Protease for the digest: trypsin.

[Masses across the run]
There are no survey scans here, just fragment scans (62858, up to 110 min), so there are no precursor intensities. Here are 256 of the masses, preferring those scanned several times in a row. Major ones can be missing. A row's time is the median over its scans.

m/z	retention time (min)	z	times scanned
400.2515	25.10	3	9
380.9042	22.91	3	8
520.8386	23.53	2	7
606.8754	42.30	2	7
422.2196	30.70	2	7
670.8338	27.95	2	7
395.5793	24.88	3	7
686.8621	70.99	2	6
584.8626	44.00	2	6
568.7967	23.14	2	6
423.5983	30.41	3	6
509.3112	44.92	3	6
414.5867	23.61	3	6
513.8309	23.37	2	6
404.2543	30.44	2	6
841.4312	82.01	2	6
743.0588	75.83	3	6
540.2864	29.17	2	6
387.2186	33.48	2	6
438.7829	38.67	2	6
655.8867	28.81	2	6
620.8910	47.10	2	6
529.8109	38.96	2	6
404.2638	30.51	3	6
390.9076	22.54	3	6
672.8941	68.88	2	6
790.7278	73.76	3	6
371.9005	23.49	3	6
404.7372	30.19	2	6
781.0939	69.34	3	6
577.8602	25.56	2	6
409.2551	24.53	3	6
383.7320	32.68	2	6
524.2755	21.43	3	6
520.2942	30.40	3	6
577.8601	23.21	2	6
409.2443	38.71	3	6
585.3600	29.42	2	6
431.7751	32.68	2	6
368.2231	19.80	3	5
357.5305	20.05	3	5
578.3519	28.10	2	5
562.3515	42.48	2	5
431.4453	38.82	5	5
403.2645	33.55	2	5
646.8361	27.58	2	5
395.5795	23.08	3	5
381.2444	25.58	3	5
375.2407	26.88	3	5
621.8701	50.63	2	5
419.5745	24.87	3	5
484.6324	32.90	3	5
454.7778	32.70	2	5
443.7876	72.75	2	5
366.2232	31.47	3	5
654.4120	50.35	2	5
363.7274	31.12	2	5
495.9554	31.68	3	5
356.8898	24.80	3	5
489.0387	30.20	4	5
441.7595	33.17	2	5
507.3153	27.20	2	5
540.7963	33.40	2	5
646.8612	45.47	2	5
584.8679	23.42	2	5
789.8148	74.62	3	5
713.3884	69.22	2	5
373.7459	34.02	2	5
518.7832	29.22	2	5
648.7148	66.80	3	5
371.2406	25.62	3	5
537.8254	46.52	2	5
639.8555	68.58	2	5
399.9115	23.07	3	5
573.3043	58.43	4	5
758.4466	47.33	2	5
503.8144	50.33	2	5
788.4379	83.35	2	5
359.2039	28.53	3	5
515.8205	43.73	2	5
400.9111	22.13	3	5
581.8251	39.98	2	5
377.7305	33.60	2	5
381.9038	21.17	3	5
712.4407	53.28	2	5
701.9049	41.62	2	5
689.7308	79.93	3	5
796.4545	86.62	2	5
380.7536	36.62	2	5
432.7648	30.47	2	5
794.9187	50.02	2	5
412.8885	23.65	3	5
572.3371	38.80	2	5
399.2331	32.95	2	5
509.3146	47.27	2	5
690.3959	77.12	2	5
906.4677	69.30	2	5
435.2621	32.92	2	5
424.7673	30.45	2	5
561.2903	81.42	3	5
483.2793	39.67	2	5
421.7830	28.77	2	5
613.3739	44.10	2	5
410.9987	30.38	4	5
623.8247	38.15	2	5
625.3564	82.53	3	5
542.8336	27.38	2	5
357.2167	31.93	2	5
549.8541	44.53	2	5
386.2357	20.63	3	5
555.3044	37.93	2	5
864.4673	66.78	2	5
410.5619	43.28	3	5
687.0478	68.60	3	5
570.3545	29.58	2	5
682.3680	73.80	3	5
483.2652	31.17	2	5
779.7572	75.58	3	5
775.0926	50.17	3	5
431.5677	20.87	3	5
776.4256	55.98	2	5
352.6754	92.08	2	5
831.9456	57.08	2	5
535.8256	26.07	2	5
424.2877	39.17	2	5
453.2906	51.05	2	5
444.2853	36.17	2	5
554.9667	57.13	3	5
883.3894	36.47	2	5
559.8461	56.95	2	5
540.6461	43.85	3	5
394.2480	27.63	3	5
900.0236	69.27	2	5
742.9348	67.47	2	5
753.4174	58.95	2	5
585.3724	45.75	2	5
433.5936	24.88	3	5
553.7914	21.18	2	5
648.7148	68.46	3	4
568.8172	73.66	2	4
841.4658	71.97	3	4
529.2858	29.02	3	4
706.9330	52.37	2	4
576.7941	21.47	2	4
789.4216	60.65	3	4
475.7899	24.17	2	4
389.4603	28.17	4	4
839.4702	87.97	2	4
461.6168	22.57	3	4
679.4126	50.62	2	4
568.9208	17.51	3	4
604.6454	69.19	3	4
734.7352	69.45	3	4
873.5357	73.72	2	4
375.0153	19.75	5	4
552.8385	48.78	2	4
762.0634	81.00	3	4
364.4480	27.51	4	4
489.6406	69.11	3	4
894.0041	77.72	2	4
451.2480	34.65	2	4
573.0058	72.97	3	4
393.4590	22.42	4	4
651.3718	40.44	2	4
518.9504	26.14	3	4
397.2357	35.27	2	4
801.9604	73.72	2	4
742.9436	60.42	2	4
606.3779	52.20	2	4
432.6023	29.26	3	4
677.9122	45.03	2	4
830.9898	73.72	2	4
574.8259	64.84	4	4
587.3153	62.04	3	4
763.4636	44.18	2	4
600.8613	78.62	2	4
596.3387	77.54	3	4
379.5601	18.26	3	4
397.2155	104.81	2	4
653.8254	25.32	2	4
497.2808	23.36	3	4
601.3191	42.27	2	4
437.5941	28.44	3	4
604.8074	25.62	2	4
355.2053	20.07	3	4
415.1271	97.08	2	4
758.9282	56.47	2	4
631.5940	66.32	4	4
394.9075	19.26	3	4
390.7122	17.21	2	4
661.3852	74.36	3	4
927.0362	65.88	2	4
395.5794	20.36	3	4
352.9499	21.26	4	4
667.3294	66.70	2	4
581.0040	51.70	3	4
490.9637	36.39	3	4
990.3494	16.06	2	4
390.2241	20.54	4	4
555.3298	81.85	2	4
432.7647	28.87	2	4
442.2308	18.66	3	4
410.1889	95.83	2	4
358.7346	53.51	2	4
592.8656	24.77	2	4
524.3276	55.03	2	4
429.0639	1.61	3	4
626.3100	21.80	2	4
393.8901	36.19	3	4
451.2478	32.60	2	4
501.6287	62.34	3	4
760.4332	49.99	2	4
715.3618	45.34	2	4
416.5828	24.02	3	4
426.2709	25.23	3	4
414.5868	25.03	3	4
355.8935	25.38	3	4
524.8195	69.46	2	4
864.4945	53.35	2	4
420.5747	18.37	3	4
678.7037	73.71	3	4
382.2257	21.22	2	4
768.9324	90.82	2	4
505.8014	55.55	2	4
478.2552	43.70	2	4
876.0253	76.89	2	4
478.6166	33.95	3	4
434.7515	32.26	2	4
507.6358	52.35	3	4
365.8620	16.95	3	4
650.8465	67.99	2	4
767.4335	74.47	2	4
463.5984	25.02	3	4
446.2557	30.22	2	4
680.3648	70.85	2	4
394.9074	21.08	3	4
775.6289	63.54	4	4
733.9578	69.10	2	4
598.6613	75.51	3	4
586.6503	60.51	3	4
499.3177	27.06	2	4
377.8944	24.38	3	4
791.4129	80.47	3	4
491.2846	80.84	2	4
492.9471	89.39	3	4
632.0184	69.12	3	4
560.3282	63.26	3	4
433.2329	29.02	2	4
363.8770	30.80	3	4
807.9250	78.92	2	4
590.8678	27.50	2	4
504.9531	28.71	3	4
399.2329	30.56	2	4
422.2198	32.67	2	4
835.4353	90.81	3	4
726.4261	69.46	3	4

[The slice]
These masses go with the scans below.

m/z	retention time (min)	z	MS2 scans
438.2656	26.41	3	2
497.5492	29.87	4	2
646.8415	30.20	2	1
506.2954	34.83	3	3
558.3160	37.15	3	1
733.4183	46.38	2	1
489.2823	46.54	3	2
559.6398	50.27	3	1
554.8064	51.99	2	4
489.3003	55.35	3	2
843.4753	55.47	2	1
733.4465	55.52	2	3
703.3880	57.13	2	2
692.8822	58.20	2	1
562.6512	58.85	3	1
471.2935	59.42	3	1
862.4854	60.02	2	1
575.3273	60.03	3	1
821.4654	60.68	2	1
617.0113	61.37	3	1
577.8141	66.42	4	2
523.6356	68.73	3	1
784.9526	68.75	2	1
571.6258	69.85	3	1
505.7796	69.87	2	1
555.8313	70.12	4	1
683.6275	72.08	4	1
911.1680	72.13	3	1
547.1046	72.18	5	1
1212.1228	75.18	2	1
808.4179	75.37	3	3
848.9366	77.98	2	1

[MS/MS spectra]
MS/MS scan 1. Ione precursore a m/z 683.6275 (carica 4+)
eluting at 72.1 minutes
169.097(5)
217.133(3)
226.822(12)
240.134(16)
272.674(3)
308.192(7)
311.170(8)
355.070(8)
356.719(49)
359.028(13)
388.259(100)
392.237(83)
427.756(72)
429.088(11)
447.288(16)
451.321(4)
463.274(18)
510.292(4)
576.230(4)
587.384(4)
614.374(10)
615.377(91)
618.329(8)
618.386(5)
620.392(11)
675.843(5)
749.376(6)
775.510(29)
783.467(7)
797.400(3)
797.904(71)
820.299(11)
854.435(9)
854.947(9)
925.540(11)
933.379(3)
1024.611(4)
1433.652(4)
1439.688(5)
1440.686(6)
Candidate: [TMTpro]-AAPAPAAAVIPFDTDEDPRAK[TMTpro]
P(correct): 99%
Next best: n/a
Assigned peaks: 451.32 is y1 +K[TMTpro] | 226.82 is y3+++ +RA | 775.51 is y4 +P | 388.26 is y4++ | 510.29 is y6++ +ED | 618.33 is y8++ +TD | 675.84 is y9++ +D | 749.38 is y10++ +F | 797.90 is y11++ +P | 447.29 is b2 +[TMTpro]-AA | 615.38 is b4 +PA | 783.47 is b6 +PA | 925.54 is b8 +AA | 1024.61 is b9 +V | 587.38 is a4 | 169.10 is internal-AP | 240.13 is internal-APA | 311.17 is internal-APAA | 576.23 is internal-PFDTD

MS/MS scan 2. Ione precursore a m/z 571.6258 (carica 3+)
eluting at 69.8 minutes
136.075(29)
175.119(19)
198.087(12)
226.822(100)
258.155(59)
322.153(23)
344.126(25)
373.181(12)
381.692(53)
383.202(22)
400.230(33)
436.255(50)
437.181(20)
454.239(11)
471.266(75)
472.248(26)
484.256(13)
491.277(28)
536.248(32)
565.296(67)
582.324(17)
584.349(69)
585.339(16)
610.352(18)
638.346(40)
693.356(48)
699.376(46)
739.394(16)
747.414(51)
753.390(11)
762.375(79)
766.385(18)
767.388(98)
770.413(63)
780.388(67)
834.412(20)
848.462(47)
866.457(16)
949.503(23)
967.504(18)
Candidate: [TMTpro]-MEQSVANLVDM[Oxidation]R
P(correct): 99%
Next best: n/a
Assigned peaks: 175.12 is y1 +R | 322.15 is y2 +M[Oxidation] | 437.18 is y3 +D | 536.25 is y4 +V | 834.41 is y7 +ANL | 436.26 is b1 +[TMTpro]-M | 565.30 is b2 +E | 693.36 is b3 +Q | 780.39 is b4 +S | 258.16 is y2-CH4SO | 373.18 is y3-CH4SO | 472.25 is y4-CH4SO | 585.34 is y5-CH4SO | 699.38 is y6-CH4SO | 770.41 is y7-CH4SO | 762.38 is b4-H2O
Likely co-fragmented peptide: [TMTpro]-EGFEVTYLAPQR (3+, m/z 571.98): 400.23 is y3 | 471.27 is y4 | 491.28 is b2 | 584.35 is y5 | 638.35 is b3 | 747.41 is y6 | 767.39 is b4 | 848.46 is y7 | 866.46 is b5 | 967.50 is b6

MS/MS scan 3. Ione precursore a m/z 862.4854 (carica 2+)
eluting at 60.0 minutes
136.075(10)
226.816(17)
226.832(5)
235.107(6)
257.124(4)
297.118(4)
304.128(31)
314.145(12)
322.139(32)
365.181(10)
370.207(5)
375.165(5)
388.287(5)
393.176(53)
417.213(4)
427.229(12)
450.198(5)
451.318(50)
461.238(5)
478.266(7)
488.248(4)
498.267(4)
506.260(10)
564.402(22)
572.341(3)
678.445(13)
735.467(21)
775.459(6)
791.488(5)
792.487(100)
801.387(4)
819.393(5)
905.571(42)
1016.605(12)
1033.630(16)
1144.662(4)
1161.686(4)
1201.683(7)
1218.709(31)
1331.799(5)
Candidate: ASYAIGQQIGGNLK[TMTpro]
P(correct): 98%
Next best: n/a
Assigned peaks: 451.32 is y1 +K[TMTpro] | 564.40 is y2 +L | 678.45 is y3 +N | 735.47 is y4 +G | 792.49 is y5 +G | 905.57 is y6 +I | 1033.63 is y7 +Q | 1161.69 is y8 +Q | 1218.71 is y9 +G | 1331.80 is y10 +I | 322.14 is b3 +ASY | 393.18 is b4 +A | 506.26 is b5 +I | 819.39 is b8 +GQQ | 775.46 is y5-NH3 | 1016.61 is y7-NH3 | 1144.66 is y8-NH3 | 1201.68 is y9-NH3 | 304.13 is b3-H2O | 375.17 is b4-H2O | 488.25 is b5-H2O | 801.39 is b8-H2O | 365.18 is a4 | 478.27 is a5 | 235.11 is internal-YA | 257.12 is internal-QQ | 314.15 is internal-GQQ | 370.21 is internal-QQI | 427.23 is internal-IGQQ | 136.08 is imm. Y

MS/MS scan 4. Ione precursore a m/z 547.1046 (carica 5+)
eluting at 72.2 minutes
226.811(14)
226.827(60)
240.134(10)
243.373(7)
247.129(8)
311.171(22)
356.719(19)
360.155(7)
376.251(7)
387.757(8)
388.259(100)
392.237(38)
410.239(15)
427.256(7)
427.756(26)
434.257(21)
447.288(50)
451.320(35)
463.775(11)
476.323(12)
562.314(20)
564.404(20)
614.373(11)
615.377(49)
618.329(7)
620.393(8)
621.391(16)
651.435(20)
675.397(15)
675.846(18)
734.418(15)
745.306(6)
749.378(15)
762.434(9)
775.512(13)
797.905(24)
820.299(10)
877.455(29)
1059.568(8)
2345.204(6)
Same neutral mass as scan 1, at another charge and at about the same time. The peaks in common include scan 1's y1, y3+++, y4, y4++, y8++, y9++, y10++ and y11++.
Candidate: [TMTpro]-AAPAPAAAVIPFDTDEDPRAK[TMTpro]
P(correct): 99%
Next best: n/a
Assigned peaks: 451.32 is y1 +K[TMTpro] | 226.83 is y3+++ +RA | 775.51 is y4 +P | 388.26 is y4++ | 618.33 is y8++ | 675.85 is y9++ +D | 749.38 is y10++ +F | 797.91 is y11++ +P | 376.25 is b1 +[TMTpro]-A | 447.29 is b2 +A | 615.38 is b4 +PA | 240.13 is internal-APA | 311.17 is internal-APAA | 360.16 is internal-PFD | 410.24 is internal-PAAAV

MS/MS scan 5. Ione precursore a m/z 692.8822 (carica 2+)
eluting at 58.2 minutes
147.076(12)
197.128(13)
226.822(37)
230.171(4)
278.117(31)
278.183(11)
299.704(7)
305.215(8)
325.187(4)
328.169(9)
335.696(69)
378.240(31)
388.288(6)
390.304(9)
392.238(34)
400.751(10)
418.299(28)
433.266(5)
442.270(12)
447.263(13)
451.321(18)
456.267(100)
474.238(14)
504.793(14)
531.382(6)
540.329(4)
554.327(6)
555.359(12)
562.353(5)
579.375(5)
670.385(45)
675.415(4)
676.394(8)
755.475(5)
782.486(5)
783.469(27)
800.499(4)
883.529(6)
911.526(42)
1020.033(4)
Candidate: [TMTpro]-IHDIQPVMQ
P(correct): 99%
Next best: n/a
Assigned peaks: 147.08 is y1 +Q | 278.12 is y2 +M | 474.24 is y4 +PV | 418.30 is b1 +[TMTpro]-I | 555.36 is b2 +H | 670.39 is b3 +D | 783.47 is b4 +I | 392.24 is b4++ | 911.53 is b5 +Q | 456.27 is b5++ | 504.79 is b6++ +P | 554.33 is b7++ +V | 447.26 is b5-H2O++ | 390.30 is a1 | 755.48 is a4 | 883.53 is a5 | 197.13 is internal-PV | 325.19 is internal-QPV | 328.17 is internal-PVM | 305.22 is intact tag

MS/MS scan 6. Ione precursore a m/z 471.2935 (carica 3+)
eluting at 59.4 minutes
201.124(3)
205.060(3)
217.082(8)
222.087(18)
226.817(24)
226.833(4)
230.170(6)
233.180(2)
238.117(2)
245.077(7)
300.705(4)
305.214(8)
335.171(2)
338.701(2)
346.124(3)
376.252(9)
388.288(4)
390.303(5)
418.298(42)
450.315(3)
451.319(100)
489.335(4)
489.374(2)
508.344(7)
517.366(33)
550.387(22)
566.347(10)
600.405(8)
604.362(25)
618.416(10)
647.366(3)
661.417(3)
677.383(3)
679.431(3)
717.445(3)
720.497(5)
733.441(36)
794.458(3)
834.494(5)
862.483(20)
Candidate: [TMTpro]-LVTDEVK[TMTpro]
P(correct): 95%
Next best: n/a
Assigned peaks: 451.32 is y1 +K[TMTpro] | 550.39 is y2 +V | 679.43 is y3 +E | 794.46 is y4 +D | 418.30 is b1 +[TMTpro]-L | 517.37 is b2 +V | 618.42 is b3 +T | 733.44 is b4 +D | 862.48 is b5 +E | 661.42 is y3-H2O | 600.41 is b3-H2O | 390.30 is a1 | 489.37 is a2 | 834.49 is a5 | 201.12 is internal-VT | 217.08 is internal-TD | 245.08 is internal-DE | 346.12 is internal-TDE | 305.21 is intact tag

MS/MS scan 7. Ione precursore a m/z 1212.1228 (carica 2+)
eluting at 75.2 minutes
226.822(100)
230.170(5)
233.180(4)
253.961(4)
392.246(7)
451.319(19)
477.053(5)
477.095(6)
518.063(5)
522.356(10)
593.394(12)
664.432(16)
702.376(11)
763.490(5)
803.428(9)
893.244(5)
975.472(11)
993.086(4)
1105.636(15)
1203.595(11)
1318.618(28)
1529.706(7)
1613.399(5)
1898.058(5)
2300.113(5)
Candidate: [TMTpro]-SFYTGDLDDPNMVAAAK[TMTpro]
P(correct): 99%
Next best: n/a
Assigned peaks: 451.32 is y1 +K[TMTpro] | 522.36 is y2 +A | 593.39 is y3 +A | 664.43 is y4 +A | 763.49 is y5 +V | 1105.64 is y8 +PNM | 392.25 is b1 +[TMTpro]-S | 702.38 is b3 +FY | 803.43 is b4 +T | 975.47 is b6 +GD | 1203.60 is b8 +LD | 1318.62 is b9 +D | 1529.71 is b11 +PN

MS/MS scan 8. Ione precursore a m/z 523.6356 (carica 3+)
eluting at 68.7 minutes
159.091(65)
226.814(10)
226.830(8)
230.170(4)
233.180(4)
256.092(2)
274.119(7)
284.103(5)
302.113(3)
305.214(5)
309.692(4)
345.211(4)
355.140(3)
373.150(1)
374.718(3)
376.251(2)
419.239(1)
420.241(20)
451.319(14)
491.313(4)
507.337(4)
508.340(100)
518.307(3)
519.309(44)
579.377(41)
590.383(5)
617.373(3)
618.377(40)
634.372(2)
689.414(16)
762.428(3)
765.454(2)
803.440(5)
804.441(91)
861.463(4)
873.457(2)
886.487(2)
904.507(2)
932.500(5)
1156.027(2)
Candidate: [TMTpro]-DVVADWAGK[TMTpro]
P(correct): 99%
Next best: n/a
Assigned peaks: 451.32 is y1 +K[TMTpro] | 508.34 is y2 +G | 579.38 is y3 +A | 765.45 is y4 +W | 420.24 is b1 +[TMTpro]-D | 519.31 is b2 +V | 618.38 is b3 +V | 689.41 is b4 +A | 804.44 is b5 +D | 374.72 is y4-NH3++ | 491.31 is a2 | 590.38 is a3 | 274.12 is internal-DW-CO | 302.11 is internal-DW | 373.15 is internal-ADW | 159.09 is imm. W | 305.21 is intact tag

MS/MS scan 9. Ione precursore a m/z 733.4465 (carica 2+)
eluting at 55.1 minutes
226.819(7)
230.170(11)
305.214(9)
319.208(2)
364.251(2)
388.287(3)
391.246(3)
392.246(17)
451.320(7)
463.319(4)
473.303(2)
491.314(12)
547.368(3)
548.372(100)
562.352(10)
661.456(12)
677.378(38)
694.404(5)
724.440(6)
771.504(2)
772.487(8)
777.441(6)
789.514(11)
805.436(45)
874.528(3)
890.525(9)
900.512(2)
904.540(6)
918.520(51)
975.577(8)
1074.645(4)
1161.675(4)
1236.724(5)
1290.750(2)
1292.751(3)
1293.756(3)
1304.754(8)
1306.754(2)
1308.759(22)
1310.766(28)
Candidate: [TMTpro]-SVADQLPK[TMTpro]
P(correct): 99%
Next best: n/a
Assigned peaks: 451.32 is y1 +K[TMTpro] | 548.37 is y2 +P | 661.46 is y3 +L | 789.51 is y4 +Q | 904.54 is y5 +D | 975.58 is y6 +A | 1074.65 is y7 +V | 392.25 is b1 +[TMTpro]-S | 491.31 is b2 +V | 562.35 is b3 +A | 677.38 is b4 +D | 805.44 is b5 +Q | 918.52 is b6 +L | 771.50 is y4-H2O | 772.49 is y4-NH3 | 473.30 is b2-H2O | 900.51 is b6-H2O | 364.25 is a1 | 463.32 is a2 | 777.44 is a5 | 890.53 is a6 | 724.44 is precursor-H2O++ | 305.21 is intact tag

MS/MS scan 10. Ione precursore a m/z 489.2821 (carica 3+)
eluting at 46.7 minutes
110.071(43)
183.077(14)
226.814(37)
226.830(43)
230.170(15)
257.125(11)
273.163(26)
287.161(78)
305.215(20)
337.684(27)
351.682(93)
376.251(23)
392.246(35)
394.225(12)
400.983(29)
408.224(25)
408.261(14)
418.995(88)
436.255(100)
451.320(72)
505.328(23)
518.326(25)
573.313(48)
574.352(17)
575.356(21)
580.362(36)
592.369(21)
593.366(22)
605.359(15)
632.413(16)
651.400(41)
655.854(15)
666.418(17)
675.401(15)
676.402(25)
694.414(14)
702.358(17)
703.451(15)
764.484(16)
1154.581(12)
Candidate: [TMTpro]-MHELAEK[TMTpro]
P(correct): 99%
Next best: n/a
Assigned peaks: 451.32 is y1 +K[TMTpro] | 580.36 is y2 +E | 651.40 is y3 +A | 764.48 is y4 +L | 436.26 is b1 +[TMTpro]-M | 573.31 is b2 +H | 287.16 is b2++ | 702.36 is b3 +E | 351.68 is b3++ | 408.22 is b4++ +L | 408.26 is a1 | 110.07 is imm. H | 305.22 is intact tag

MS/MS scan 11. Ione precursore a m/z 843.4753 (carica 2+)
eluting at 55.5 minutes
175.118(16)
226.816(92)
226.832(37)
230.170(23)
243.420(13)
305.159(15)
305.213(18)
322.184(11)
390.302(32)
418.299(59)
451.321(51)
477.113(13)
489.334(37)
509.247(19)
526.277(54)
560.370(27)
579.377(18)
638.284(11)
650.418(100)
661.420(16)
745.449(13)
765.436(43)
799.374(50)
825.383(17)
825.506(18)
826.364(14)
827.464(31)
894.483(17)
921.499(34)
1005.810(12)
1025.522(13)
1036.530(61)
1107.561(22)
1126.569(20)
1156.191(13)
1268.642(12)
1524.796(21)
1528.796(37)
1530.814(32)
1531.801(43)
Candidate: [TMTpro]-IAATMEN[Deamidated]AQK[TMTpro]
P(correct): 99%
Next best: n/a
Assigned peaks: 451.32 is y1 +K[TMTpro] | 579.38 is y2 +Q | 650.42 is y3 +A | 765.44 is y4 +N[Deamidated] | 894.48 is y5 +E | 1025.52 is y6 +M | 1126.57 is y7 +T | 1268.64 is y9 +AA | 418.30 is b1 +[TMTpro]-I | 489.33 is b2 +A | 560.37 is b3 +A | 661.42 is b4 +T | 921.50 is b6 +ME | 1036.53 is b7 +N[Deamidated] | 1107.56 is b8 +A | 390.30 is a1 | 305.21 is intact tag

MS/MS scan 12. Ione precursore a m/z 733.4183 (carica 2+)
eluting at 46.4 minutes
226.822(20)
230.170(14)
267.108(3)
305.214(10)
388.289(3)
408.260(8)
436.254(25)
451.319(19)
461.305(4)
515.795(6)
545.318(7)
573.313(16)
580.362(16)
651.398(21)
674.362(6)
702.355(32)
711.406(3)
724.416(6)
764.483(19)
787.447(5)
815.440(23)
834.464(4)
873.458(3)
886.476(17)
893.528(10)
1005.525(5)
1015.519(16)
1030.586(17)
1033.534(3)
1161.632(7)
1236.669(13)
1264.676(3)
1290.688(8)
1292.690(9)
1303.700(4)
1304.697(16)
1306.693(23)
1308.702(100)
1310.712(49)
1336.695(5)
Same neutral mass as scan 10, in a different charge state and at about the same time. The peaks in common include that scan's b1, b2, b3, y1, y2, y3 and y4.
Candidate: [TMTpro]-MHELAEK[TMTpro]
P(correct): 99%
Next best: n/a
Assigned peaks: 451.32 is y1 +K[TMTpro] | 580.36 is y2 +E | 651.40 is y3 +A | 764.48 is y4 +L | 893.53 is y5 +E | 1030.59 is y6 +H | 515.80 is y6++ | 436.25 is b1 +[TMTpro]-M | 573.31 is b2 +H | 702.36 is b3 +E | 815.44 is b4 +L | 886.48 is b5 +A | 1015.52 is b6 +E | 408.26 is a1 | 545.32 is a2 | 674.36 is a3 | 787.45 is a4 | 724.42 is precursor-H2O++ | 267.11 is internal-HE | 305.21 is intact tag

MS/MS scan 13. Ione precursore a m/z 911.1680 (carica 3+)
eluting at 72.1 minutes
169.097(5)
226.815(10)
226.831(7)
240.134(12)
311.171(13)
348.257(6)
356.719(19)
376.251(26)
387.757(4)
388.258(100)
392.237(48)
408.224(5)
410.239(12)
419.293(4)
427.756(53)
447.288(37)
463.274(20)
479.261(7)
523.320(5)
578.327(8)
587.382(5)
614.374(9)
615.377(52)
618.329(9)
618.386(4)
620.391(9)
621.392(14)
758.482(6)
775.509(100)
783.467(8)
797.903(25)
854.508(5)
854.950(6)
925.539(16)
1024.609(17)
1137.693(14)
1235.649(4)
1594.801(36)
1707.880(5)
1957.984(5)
The same neutral mass as scan 1, in a different charge state and at about the same time. Shared peaks include that scan's b4, b6, b8, b9, y4, y4++, y8++ and y11++.
Candidate: [TMTpro]-AAPAPAAAVIPFDTDEDPRAK[TMTpro]
P(correct): 99%
Next best: n/a
Assigned peaks: 775.51 is y4 | 388.26 is y4++ | 1235.65 is y8 | 618.33 is y8++ | 1594.80 is y11 +PFD | 797.90 is y11++ | 1707.88 is y12 +I | 376.25 is b1 +[TMTpro]-A | 447.29 is b2 +A | 615.38 is b4 +PA | 783.47 is b6 +PA | 854.51 is b7 +A | 925.54 is b8 +A | 1024.61 is b9 +V | 1137.69 is b10 +I | 758.48 is y4-NH3 | 348.26 is a1 | 419.29 is a2 | 587.38 is a4 | 169.10 is internal-AP | 240.13 is internal-APA | 311.17 is internal-APAA | 408.22 is internal-PAPAA | 410.24 is internal-PAAAV | 479.26 is internal-PAPAAA | 523.32 is internal-PAAAVI

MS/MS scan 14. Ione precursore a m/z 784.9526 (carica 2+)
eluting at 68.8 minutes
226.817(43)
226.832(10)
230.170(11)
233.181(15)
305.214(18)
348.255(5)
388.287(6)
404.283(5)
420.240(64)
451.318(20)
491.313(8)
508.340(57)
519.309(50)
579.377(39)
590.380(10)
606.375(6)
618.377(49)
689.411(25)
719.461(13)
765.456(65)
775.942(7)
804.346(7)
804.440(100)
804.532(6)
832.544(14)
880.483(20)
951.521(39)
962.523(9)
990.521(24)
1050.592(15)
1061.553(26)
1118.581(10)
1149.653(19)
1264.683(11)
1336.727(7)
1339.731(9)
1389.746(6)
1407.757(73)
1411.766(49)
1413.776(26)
The same neutral mass as scan 8, in a different charge state and at about the same time. Recurring here: scan 8's b2, b3, b4, b5, y1, y2, y3 and y4.
Candidate: [TMTpro]-DVVADWAGK[TMTpro]
P(correct): 99%
Next best: n/a
Assigned peaks: 451.32 is y1 +K[TMTpro] | 508.34 is y2 +G | 579.38 is y3 +A | 765.46 is y4 +W | 880.48 is y5 +D | 951.52 is y6 +A | 1050.59 is y7 +V | 1149.65 is y8 +V | 420.24 is b1 +[TMTpro]-D | 519.31 is b2 +V | 618.38 is b3 +V | 689.41 is b4 +A | 804.44 is b5 +D | 990.52 is b6 +W | 1061.55 is b7 +A | 1118.58 is b8 +G | 491.31 is a2 | 590.38 is a3 | 962.52 is a6 | 775.94 is precursor-H2O++ | 305.21 is intact tag

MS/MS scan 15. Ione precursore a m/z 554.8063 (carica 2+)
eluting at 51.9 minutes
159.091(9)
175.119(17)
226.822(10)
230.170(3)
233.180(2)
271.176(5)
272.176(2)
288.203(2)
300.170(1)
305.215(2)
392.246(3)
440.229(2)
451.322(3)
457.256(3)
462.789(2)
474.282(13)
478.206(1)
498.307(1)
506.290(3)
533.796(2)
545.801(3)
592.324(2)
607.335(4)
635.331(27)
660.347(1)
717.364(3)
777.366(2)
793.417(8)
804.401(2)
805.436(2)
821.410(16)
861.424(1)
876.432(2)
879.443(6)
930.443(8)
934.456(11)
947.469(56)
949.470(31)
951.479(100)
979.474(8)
Candidate: [TMTpro]-SGGEWLR
P(correct): 99%
Next best: n/a
Assigned peaks: 175.12 is y1 +R | 288.20 is y2 +L | 474.28 is y3 +W | 660.35 is y5 +GE | 717.36 is y6 +G | 392.25 is b1 +[TMTpro]-S | 506.29 is b3 +GG | 635.33 is b4 +E | 821.41 is b5 +W | 271.18 is y2-NH3 | 457.26 is y3-NH3 | 607.34 is a4 | 793.42 is a5 | 545.80 is precursor-H2O++ | 159.09 is imm. W | 305.22 is intact tag

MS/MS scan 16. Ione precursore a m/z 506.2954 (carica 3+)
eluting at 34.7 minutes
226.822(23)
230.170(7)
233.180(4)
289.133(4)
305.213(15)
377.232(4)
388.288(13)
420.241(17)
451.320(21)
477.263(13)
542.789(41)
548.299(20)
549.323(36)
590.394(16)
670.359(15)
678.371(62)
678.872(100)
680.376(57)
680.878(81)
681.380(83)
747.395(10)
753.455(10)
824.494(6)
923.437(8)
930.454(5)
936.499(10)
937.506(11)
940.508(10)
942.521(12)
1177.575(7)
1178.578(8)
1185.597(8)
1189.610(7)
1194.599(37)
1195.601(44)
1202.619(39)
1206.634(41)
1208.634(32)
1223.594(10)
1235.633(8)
Candidate: [TMTpro]-DGAQAYRK[TMTpro]
P(correct): 99%
Next best: n/a
Assigned peaks: 451.32 is y1 +K[TMTpro] | 549.32 is y7++ | 420.24 is b1 +[TMTpro]-D | 477.26 is b2 +G | 548.30 is b3 +A | 747.40 is b5 +QA | 590.39 is y2-NH3 | 753.46 is y3-NH3 | 377.23 is y3-NH3++ | 824.49 is y4-NH3 | 305.21 is intact tag

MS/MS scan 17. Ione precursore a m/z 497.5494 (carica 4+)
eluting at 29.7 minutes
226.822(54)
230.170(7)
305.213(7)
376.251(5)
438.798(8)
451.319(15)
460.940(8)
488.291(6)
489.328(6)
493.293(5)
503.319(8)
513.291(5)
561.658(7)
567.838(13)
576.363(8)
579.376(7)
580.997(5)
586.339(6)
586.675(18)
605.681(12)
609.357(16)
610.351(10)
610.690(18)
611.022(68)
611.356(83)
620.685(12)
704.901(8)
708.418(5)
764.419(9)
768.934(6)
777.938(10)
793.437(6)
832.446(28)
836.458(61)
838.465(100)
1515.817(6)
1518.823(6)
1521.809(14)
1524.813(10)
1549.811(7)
Candidate: [TMTpro]-K[TMTpro]REEQEQK[TMTpro]
P(correct): 90%
Next best: n/a
Assigned peaks: 451.32 is y1 +K[TMTpro] | 579.38 is y2 +Q | 708.42 is y3 +E | 704.90 is b6++ | 768.93 is b7++ +Q | 438.80 is b2-NH3++ | 503.32 is b3-NH3++ | 567.84 is b4-NH3++ | 493.29 is precursor-NH3++++ | 305.21 is intact tag

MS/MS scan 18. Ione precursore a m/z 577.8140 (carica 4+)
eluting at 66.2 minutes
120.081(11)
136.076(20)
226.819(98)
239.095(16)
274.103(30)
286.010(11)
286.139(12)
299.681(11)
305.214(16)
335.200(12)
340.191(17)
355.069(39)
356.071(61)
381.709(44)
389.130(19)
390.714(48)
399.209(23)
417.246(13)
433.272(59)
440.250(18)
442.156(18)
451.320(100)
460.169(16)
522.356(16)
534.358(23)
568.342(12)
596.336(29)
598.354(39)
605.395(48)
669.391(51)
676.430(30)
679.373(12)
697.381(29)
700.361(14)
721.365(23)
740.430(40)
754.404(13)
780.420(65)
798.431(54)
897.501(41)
Candidate: [TMTpro]-QYTTVVADTGDIAAM[Oxidation]K[TMTpro]
P(correct): 99%
Next best: n/a
Assigned peaks: 451.32 is y1 +K[TMTpro] | 598.35 is y2 +M[Oxidation] | 299.68 is y2++ | 669.39 is y3 +A | 335.20 is y3++ | 740.43 is y4 +A | 433.27 is b1 +[TMTpro]-Q | 596.34 is b2 +Y | 697.38 is b3 +T | 798.43 is b4 +T | 897.50 is b5 +V | 534.36 is y2-CH4SO | 605.40 is y3-CH4SO | 676.43 is y4-CH4SO | 679.37 is b3-H2O | 780.42 is b4-H2O | 568.34 is a2 | 274.10 is internal-DTG | 286.14 is internal-VAD | 389.13 is internal-DTGD | 136.08 is imm. Y | 305.21 is intact tag

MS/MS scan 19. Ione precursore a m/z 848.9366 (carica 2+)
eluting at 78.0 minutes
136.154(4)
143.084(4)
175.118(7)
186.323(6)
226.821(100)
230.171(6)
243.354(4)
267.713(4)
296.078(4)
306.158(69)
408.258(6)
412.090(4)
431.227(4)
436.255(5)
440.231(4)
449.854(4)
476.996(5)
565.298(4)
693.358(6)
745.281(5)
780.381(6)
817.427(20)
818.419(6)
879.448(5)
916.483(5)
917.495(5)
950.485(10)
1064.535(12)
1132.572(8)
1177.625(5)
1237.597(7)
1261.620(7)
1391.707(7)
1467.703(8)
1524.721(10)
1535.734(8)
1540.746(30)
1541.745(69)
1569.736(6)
Against scan 2, this peptide measures about 16.00 Da lighter. The peaks in common include scan 2's b1, b2, b3, b4 and y1. Shifted by that mass: scan 2's y2 to 306.16, y7 to 818.42.
Candidate: [TMTpro]-MEQSVANLVDMR
P(correct): 99%
Next best: n/a
Assigned peaks: 175.12 is y1 +R | 306.16 is y2 +M | 818.42 is y7 | 917.50 is y8 +V | 1132.57 is y10 +QS | 1261.62 is y11 +E | 436.26 is b1 +[TMTpro]-M | 565.30 is b2 +E | 693.36 is b3 +Q | 780.38 is b4 +S | 879.45 is b5 +V | 950.49 is b6 +A | 1064.54 is b7 +N | 1177.63 is b8 +L | 1391.71 is b10 +VD | 408.26 is a1

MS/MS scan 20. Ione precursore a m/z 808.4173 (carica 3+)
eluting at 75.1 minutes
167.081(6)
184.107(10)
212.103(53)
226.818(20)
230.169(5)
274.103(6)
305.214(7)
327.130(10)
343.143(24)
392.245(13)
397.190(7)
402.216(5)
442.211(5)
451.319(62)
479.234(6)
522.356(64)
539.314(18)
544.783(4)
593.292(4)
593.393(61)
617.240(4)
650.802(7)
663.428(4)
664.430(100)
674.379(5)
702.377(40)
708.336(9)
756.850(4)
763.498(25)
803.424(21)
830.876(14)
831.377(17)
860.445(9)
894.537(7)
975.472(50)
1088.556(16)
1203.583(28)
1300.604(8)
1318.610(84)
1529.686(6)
The same neutral mass as scan 7, at another charge and at about the same time. Recurring here: scan 7's b6, b8, b9, y1, y2, y3, y4 and y5.
Candidate: [TMTpro]-SFYTGDLDDPNMVAAAK[TMTpro]
P(correct): 99%
Next best: n/a
Assigned peaks: 451.32 is y1 +K[TMTpro] | 522.36 is y2 +A | 593.39 is y3 +A | 664.43 is y4 +A | 763.50 is y5 +V | 894.54 is y6 +M | 392.25 is b1 +[TMTpro]-S | 539.31 is b2 +F | 702.38 is b3 +Y | 803.42 is b4 +T | 860.45 is b5 +G | 975.47 is b6 +D | 1088.56 is b7 +L | 1203.58 is b8 +D | 1318.61 is b9 +D | 1300.60 is b9-H2O | 674.38 is a3 | 184.11 is internal-PN-CO | 212.10 is internal-PN | 274.10 is internal-TGD | 327.13 is internal-DPN | 343.14 is internal-PNM | 442.21 is internal-PNMV | 305.21 is intact tag

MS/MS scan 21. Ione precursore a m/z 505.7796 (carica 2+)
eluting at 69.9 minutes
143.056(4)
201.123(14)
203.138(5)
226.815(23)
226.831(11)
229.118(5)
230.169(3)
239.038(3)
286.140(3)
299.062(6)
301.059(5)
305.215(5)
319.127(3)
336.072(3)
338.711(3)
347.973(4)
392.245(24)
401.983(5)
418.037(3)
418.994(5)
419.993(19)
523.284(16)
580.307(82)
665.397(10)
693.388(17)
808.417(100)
Candidate: [TMTpro]-SMGIDIA
P(correct): 75%
Next best: n/a
Assigned peaks: 203.14 is y2 +IA | 392.25 is b1 +[TMTpro]-S | 523.28 is b2 +M | 580.31 is b3 +G | 693.39 is b4 +I | 808.42 is b5 +D | 665.40 is a4 | 201.12 is internal-ID-CO | 229.12 is internal-ID | 286.14 is internal-GID | 305.22 is intact tag

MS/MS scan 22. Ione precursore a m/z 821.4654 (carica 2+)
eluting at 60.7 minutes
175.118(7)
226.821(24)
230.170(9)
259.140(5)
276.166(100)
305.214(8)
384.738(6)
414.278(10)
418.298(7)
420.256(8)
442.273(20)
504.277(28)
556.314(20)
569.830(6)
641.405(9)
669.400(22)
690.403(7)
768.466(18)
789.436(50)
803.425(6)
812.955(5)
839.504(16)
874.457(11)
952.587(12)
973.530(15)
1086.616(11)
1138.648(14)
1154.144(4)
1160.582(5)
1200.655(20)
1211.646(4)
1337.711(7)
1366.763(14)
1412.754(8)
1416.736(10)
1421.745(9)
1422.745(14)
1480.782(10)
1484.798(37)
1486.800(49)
Candidate: [TMTpro]-HNIVAIADIDTR
P(correct): 99%
Next best: n/a
Assigned peaks: 175.12 is y1 +R | 276.17 is y2 +T | 504.28 is y4 +ID | 803.43 is y7 +IAD | 874.46 is y8 +A | 973.53 is y9 +V | 1086.62 is y10 +I | 1200.66 is y11 +N | 442.27 is b1 +[TMTpro]-H | 556.31 is b2 +N | 669.40 is b3 +I | 768.47 is b4 +V | 839.50 is b5 +A | 952.59 is b6 +I | 1138.65 is b8 +AD | 569.83 is b8++ | 1366.76 is b10 +ID | 259.14 is y2-NH3 | 414.28 is a1 | 641.41 is a3 | 812.96 is precursor-NH3++ | 305.21 is intact tag

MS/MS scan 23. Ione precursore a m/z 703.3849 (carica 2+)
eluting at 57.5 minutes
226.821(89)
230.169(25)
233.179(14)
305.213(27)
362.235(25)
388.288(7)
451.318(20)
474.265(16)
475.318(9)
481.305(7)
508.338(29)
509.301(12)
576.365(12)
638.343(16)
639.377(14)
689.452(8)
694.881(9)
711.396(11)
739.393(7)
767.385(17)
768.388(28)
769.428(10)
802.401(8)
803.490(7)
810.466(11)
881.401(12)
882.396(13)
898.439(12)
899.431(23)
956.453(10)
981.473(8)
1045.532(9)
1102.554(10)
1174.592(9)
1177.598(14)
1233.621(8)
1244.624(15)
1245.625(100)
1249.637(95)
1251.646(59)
Candidate: [TMTpro]-GFEEMGK[TMTpro]
P(correct): 99%
Next best: n/a
Assigned peaks: 451.32 is y1 +K[TMTpro] | 508.34 is y2 +G | 639.38 is y3 +M | 362.24 is b1 +[TMTpro]-G | 509.30 is b2 +F | 638.34 is b3 +E | 767.39 is b4 +E | 481.31 is a2 | 739.39 is a4 | 305.21 is intact tag
Likely co-fragmented peptide: [TMTpro]-GITINTSHVEYDTPTR (3+, m/z 703.37): 474.27 is y4 | 475.32 is b2 | 576.37 is b3 | 689.45 is b4 | 803.49 is b5 | 881.40 is y7

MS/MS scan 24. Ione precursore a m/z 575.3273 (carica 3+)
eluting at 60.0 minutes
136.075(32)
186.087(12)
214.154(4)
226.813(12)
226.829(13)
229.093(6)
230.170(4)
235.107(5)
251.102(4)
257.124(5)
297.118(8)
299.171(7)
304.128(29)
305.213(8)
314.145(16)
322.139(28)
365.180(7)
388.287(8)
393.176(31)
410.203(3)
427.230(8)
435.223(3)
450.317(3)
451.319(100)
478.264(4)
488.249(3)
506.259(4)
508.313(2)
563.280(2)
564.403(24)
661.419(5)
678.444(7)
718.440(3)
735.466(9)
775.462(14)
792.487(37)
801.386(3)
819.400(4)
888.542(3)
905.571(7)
The same neutral mass as scan 3, at another charge and at about the same time. The peaks in common include that scan's b5, b8, y1, y2, y3, y4, y5 and y6.
Candidate: ASYAIGQQIGGNLK[TMTpro]
P(correct): 99%
Next best: n/a
Assigned peaks: 451.32 is y1 +K[TMTpro] | 564.40 is y2 +L | 678.44 is y3 +N | 735.47 is y4 +G | 792.49 is y5 +G | 905.57 is y6 +I | 322.14 is b3 +ASY | 393.18 is b4 +A | 506.26 is b5 +I | 563.28 is b6 +G | 819.40 is b8 +QQ | 661.42 is y3-NH3 | 718.44 is y4-NH3 | 775.46 is y5-NH3 | 888.54 is y6-NH3 | 304.13 is b3-H2O | 488.25 is b5-H2O | 801.39 is b8-H2O | 365.18 is a4 | 478.26 is a5 | 186.09 is internal-GQ | 229.09 is internal-GGN | 235.11 is internal-YA | 251.10 is internal-SY | 257.12 is internal-QQ | 299.17 is internal-IGQ | 314.15 is internal-GQQ | 427.23 is internal-IGQQ | 435.22 is internal-SYAI | 136.08 is imm. Y | 305.21 is intact tag

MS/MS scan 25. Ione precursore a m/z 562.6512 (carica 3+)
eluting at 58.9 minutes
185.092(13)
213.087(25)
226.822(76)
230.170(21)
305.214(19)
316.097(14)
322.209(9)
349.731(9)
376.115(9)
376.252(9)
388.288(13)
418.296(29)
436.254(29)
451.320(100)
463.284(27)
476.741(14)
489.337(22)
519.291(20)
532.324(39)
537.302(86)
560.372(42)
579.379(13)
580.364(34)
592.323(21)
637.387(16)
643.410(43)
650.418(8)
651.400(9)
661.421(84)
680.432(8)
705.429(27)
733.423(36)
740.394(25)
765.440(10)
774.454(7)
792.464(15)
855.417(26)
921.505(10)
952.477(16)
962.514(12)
Same neutral mass as scan 11, at another charge, but 3 min later. A modification may sit on another residue here, which would move the fragments between the two sites. The peaks in common include scan 11's b1, b2, b3, b4, b6, y1 and y4.
Candidate: [TMTpro]-IAATMENAQ[Deamidated]K[TMTpro]
P(correct): 70%
Next best: [TMTpro]-IAATMEN[Deamidated]AQK[TMTpro] (confidence 30%)
Assigned peaks (best match): 451.32 is y1 +K[TMTpro] | 580.36 is y2 +Q[Deamidated] | 651.40 is y3 +A | 765.44 is y4 +N | 418.30 is b1 +[TMTpro]-I | 489.34 is b2 +A | 560.37 is b3 +A | 661.42 is b4 +T | 792.46 is b5 +M | 921.51 is b6 +E | 643.41 is b4-H2O | 774.45 is b5-H2O | 305.21 is intact tag

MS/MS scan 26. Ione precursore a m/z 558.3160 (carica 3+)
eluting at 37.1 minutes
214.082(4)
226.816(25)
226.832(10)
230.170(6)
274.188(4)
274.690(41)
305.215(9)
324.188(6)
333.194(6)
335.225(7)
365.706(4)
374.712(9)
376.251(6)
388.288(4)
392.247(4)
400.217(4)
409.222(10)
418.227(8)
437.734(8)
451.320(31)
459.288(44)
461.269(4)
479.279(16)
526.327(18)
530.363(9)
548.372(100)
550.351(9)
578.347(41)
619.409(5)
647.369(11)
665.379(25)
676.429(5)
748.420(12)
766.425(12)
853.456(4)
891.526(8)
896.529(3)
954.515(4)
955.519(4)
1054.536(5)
Candidate: [TMTpro]-SSVSTSGSGAPK[TMTpro]
P(correct): 99%
Next best: n/a
Assigned peaks: 451.32 is y1 +K[TMTpro] | 548.37 is y2 +P | 274.69 is y2++ | 619.41 is y3 +A | 676.43 is y4 +G | 392.25 is b1 +[TMTpro]-S | 479.28 is b2 +S | 578.35 is b3 +V | 665.38 is b4 +S | 766.43 is b5 +T | 853.46 is b6 +S | 1054.54 is b9 +GSG | 530.36 is y2-H2O | 461.27 is b2-H2O | 647.37 is b4-H2O | 748.42 is b5-H2O | 550.35 is a3 | 305.22 is intact tag

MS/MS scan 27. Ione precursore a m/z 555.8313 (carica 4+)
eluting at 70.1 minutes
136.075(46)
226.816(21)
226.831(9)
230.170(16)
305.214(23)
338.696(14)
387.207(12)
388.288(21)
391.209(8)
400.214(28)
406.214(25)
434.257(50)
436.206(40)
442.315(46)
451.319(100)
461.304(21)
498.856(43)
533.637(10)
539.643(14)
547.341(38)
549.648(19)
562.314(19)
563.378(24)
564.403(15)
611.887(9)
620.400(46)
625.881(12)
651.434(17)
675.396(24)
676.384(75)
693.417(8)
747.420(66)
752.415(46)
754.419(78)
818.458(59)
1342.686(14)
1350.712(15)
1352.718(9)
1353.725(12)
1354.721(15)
Candidate: [TMTpro]-EIEAAYNELK[TMTpro]K[TMTpro]
P(correct): 99%
Next best: n/a
Assigned peaks: 451.32 is y1 +K[TMTpro] | 442.32 is y2++ +K[TMTpro] | 498.86 is y3++ +L | 563.38 is y4++ +E | 620.40 is y5++ +N | 434.26 is b1 +[TMTpro]-E | 547.34 is b2 +I | 676.38 is b3 +E | 747.42 is b4 +A | 818.46 is b5 +A | 611.89 is y5-NH3++ | 693.42 is y6-NH3++ | 136.08 is imm. Y | 305.21 is intact tag

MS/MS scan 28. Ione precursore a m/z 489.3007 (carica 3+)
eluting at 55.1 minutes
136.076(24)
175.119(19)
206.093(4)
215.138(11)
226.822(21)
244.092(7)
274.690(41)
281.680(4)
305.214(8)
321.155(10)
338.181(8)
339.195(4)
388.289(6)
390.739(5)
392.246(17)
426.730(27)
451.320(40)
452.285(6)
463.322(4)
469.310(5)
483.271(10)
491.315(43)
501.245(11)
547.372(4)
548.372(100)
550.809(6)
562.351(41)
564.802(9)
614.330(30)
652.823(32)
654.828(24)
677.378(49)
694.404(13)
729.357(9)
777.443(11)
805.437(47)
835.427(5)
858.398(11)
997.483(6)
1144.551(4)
Same neutral mass as scan 9, at another charge and at about the same time. Shared peaks include scan 9's b1, b2, b3, b4, b5, y1 and y2.
Candidate: [TMTpro]-SVADQLPK[TMTpro]
P(correct): 99%
Next best: n/a
Assigned peaks: 451.32 is y1 +K[TMTpro] | 548.37 is y2 +P | 274.69 is y2++ | 392.25 is b1 +[TMTpro]-S | 491.32 is b2 +V | 562.35 is b3 +A | 677.38 is b4 +D | 805.44 is b5 +Q | 463.32 is a2 | 777.44 is a5 | 244.09 is internal-DQ | 305.21 is intact tag
Likely co-fragmented peptide: [TMTpro]-FREDLYYR (3+, m/z 489.26): 175.12 is y1 | 338.18 is y2 | 501.25 is y3 | 614.33 is y4 | 729.36 is y5 | 858.40 is y6

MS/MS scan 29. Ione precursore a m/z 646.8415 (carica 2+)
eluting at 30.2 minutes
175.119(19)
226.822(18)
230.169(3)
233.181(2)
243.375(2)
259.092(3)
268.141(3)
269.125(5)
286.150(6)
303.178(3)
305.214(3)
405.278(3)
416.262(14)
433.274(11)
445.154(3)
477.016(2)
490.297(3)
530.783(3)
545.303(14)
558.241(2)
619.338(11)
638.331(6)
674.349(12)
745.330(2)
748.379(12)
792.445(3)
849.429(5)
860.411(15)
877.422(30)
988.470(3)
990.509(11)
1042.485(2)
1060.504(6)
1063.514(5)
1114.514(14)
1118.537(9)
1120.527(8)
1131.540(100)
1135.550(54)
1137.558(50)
Candidate: [TMTpro]-QGEEEIQR
P(correct): 99%
Next best: n/a
Assigned peaks: 175.12 is y1 +R | 303.18 is y2 +Q | 416.26 is y3 +I | 545.30 is y4 +E | 674.35 is y5 +E | 860.41 is y7 +GE | 433.27 is b1 +[TMTpro]-Q | 490.30 is b2 +G | 619.34 is b3 +E | 748.38 is b4 +E | 877.42 is b5 +E | 990.51 is b6 +I | 286.15 is y2-NH3 | 405.28 is a1 | 849.43 is a5 | 638.33 is precursor-NH3++ | 445.15 is internal-GEEE | 305.21 is intact tag

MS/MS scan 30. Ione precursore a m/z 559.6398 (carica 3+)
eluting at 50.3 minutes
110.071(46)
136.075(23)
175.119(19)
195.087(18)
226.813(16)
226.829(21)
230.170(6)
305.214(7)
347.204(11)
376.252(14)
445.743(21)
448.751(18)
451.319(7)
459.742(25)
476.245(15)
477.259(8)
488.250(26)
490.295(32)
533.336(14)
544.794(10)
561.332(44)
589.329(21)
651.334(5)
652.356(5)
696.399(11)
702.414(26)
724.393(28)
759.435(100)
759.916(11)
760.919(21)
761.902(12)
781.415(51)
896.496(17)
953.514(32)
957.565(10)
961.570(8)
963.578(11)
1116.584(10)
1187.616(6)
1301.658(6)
Candidate: [TMTpro]-ANAYGHGLLETAR
P(correct): 99%
Next best: n/a
Assigned peaks: 175.12 is y1 +R | 347.20 is y3 +TA | 476.25 is y4 +E | 589.33 is y5 +L | 702.41 is y6 +L | 759.44 is y7 +G | 896.50 is y8 +H | 448.75 is y8++ | 953.51 is y9 +G | 477.26 is y9++ | 1116.58 is y10 +Y | 1187.62 is y11 +A | 1301.66 is y12 +N | 651.33 is y12++ | 376.25 is b1 +[TMTpro]-A | 490.30 is b2 +N | 561.33 is b3 +A | 724.39 is b4 +Y | 781.42 is b5 +G | 459.74 is b6++ +H | 488.25 is b7++ +G | 544.79 is b8++ +L | 533.34 is a3 | 696.40 is a4 | 195.09 is internal-GH | 110.07 is imm. H | 136.08 is imm. Y | 305.21 is intact tag

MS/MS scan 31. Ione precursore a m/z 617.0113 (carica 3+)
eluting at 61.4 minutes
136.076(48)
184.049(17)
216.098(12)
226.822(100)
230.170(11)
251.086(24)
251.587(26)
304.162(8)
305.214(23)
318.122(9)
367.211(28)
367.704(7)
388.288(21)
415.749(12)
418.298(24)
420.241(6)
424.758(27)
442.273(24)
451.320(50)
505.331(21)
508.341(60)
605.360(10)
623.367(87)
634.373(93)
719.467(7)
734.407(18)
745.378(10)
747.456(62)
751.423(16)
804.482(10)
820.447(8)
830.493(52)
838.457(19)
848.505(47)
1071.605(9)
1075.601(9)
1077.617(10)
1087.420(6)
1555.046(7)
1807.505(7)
Candidate: [TMTpro]-LSEITYSQN[Deamidated]GK[TMTpro]
P(correct): 99%
Next best: n/a
Assigned peaks: 451.32 is y1 +K[TMTpro] | 508.34 is y2 +G | 623.37 is y3 +N[Deamidated] | 751.42 is y4 +Q | 838.46 is y5 +S | 418.30 is b1 +[TMTpro]-L | 505.33 is b2 +S | 634.37 is b3 +E | 747.46 is b4 +I | 848.51 is b5 +T | 605.36 is y3-H2O | 367.70 is y4-NH3++ | 820.45 is y5-H2O | 830.49 is b5-H2O | 216.10 is internal-SQ | 136.08 is imm. Y | 305.21 is intact tag

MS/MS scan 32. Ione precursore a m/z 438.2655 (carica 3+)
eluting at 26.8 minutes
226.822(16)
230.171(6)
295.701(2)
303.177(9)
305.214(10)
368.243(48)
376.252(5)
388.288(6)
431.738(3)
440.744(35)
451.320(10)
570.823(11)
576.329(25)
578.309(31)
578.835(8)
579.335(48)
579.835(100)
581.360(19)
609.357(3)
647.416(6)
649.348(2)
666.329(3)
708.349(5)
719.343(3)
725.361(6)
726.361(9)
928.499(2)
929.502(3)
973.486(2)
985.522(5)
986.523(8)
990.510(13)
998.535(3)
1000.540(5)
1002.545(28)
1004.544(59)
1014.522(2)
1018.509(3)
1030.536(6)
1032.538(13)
Candidate: [TMTpro]-ASDAGRK[TMTpro]
P(correct): 90%
Next best: n/a
Assigned peaks: 451.32 is y1 +K[TMTpro] | 368.24 is y4++ +AGR | 376.25 is b1 +[TMTpro]-A | 578.31 is b3 +SD | 649.35 is b4 +A | 431.74 is b6++ +GR | 295.70 is y2-NH3++ | 647.42 is y3-NH3 | 305.21 is intact tag

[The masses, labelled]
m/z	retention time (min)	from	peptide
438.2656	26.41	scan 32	[TMTpro]-ASDAGRK[TMTpro]
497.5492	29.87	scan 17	[TMTpro]-K[TMTpro]REEQEQK[TMTpro]
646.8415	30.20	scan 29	[TMTpro]-QGEEEIQR
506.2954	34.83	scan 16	[TMTpro]-DGAQAYRK[TMTpro]
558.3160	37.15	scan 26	[TMTpro]-SSVSTSGSGAPK[TMTpro]
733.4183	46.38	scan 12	[TMTpro]-MHELAEK[TMTpro]
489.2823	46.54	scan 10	[TMTpro]-MHELAEK[TMTpro]
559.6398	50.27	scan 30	[TMTpro]-ANAYGHGLLETAR
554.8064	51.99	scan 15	[TMTpro]-SGGEWLR
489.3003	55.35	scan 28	[TMTpro]-SVADQLPK[TMTpro]
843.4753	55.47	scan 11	[TMTpro]-IAATMEN[Deamidated]AQK[TMTpro]
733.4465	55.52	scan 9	[TMTpro]-SVADQLPK[TMTpro]
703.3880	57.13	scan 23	[TMTpro]-GFEEMGK[TMTpro]
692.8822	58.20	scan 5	[TMTpro]-IHDIQPVMQ
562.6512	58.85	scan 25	[TMTpro]-IAATMENAQ[Deamidated]K[TMTpro] (site uncertain)
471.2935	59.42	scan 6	[TMTpro]-LVTDEVK[TMTpro]
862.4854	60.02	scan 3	ASYAIGQQIGGNLK[TMTpro]
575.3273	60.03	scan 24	ASYAIGQQIGGNLK[TMTpro]
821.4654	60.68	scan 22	[TMTpro]-HNIVAIADIDTR
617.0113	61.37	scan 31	[TMTpro]-LSEITYSQN[Deamidated]GK[TMTpro]
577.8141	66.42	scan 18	[TMTpro]-QYTTVVADTGDIAAM[Oxidation]K[TMTpro]
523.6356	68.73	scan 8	[TMTpro]-DVVADWAGK[TMTpro]
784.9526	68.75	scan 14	[TMTpro]-DVVADWAGK[TMTpro]
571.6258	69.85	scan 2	[TMTpro]-MEQSVANLVDM[Oxidation]R
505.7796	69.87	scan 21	[TMTpro]-SMGIDIA (uncertain)
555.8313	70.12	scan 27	[TMTpro]-EIEAAYNELK[TMTpro]K[TMTpro]
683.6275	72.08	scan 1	[TMTpro]-AAPAPAAAVIPFDTDEDPRAK[TMTpro]
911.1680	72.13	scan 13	[TMTpro]-AAPAPAAAVIPFDTDEDPRAK[TMTpro]
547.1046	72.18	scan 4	[TMTpro]-AAPAPAAAVIPFDTDEDPRAK[TMTpro]
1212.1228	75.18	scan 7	[TMTpro]-SFYTGDLDDPNMVAAAK[TMTpro]
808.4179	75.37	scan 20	[TMTpro]-SFYTGDLDDPNMVAAAK[TMTpro]
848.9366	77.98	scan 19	[TMTpro]-MEQSVANLVDMR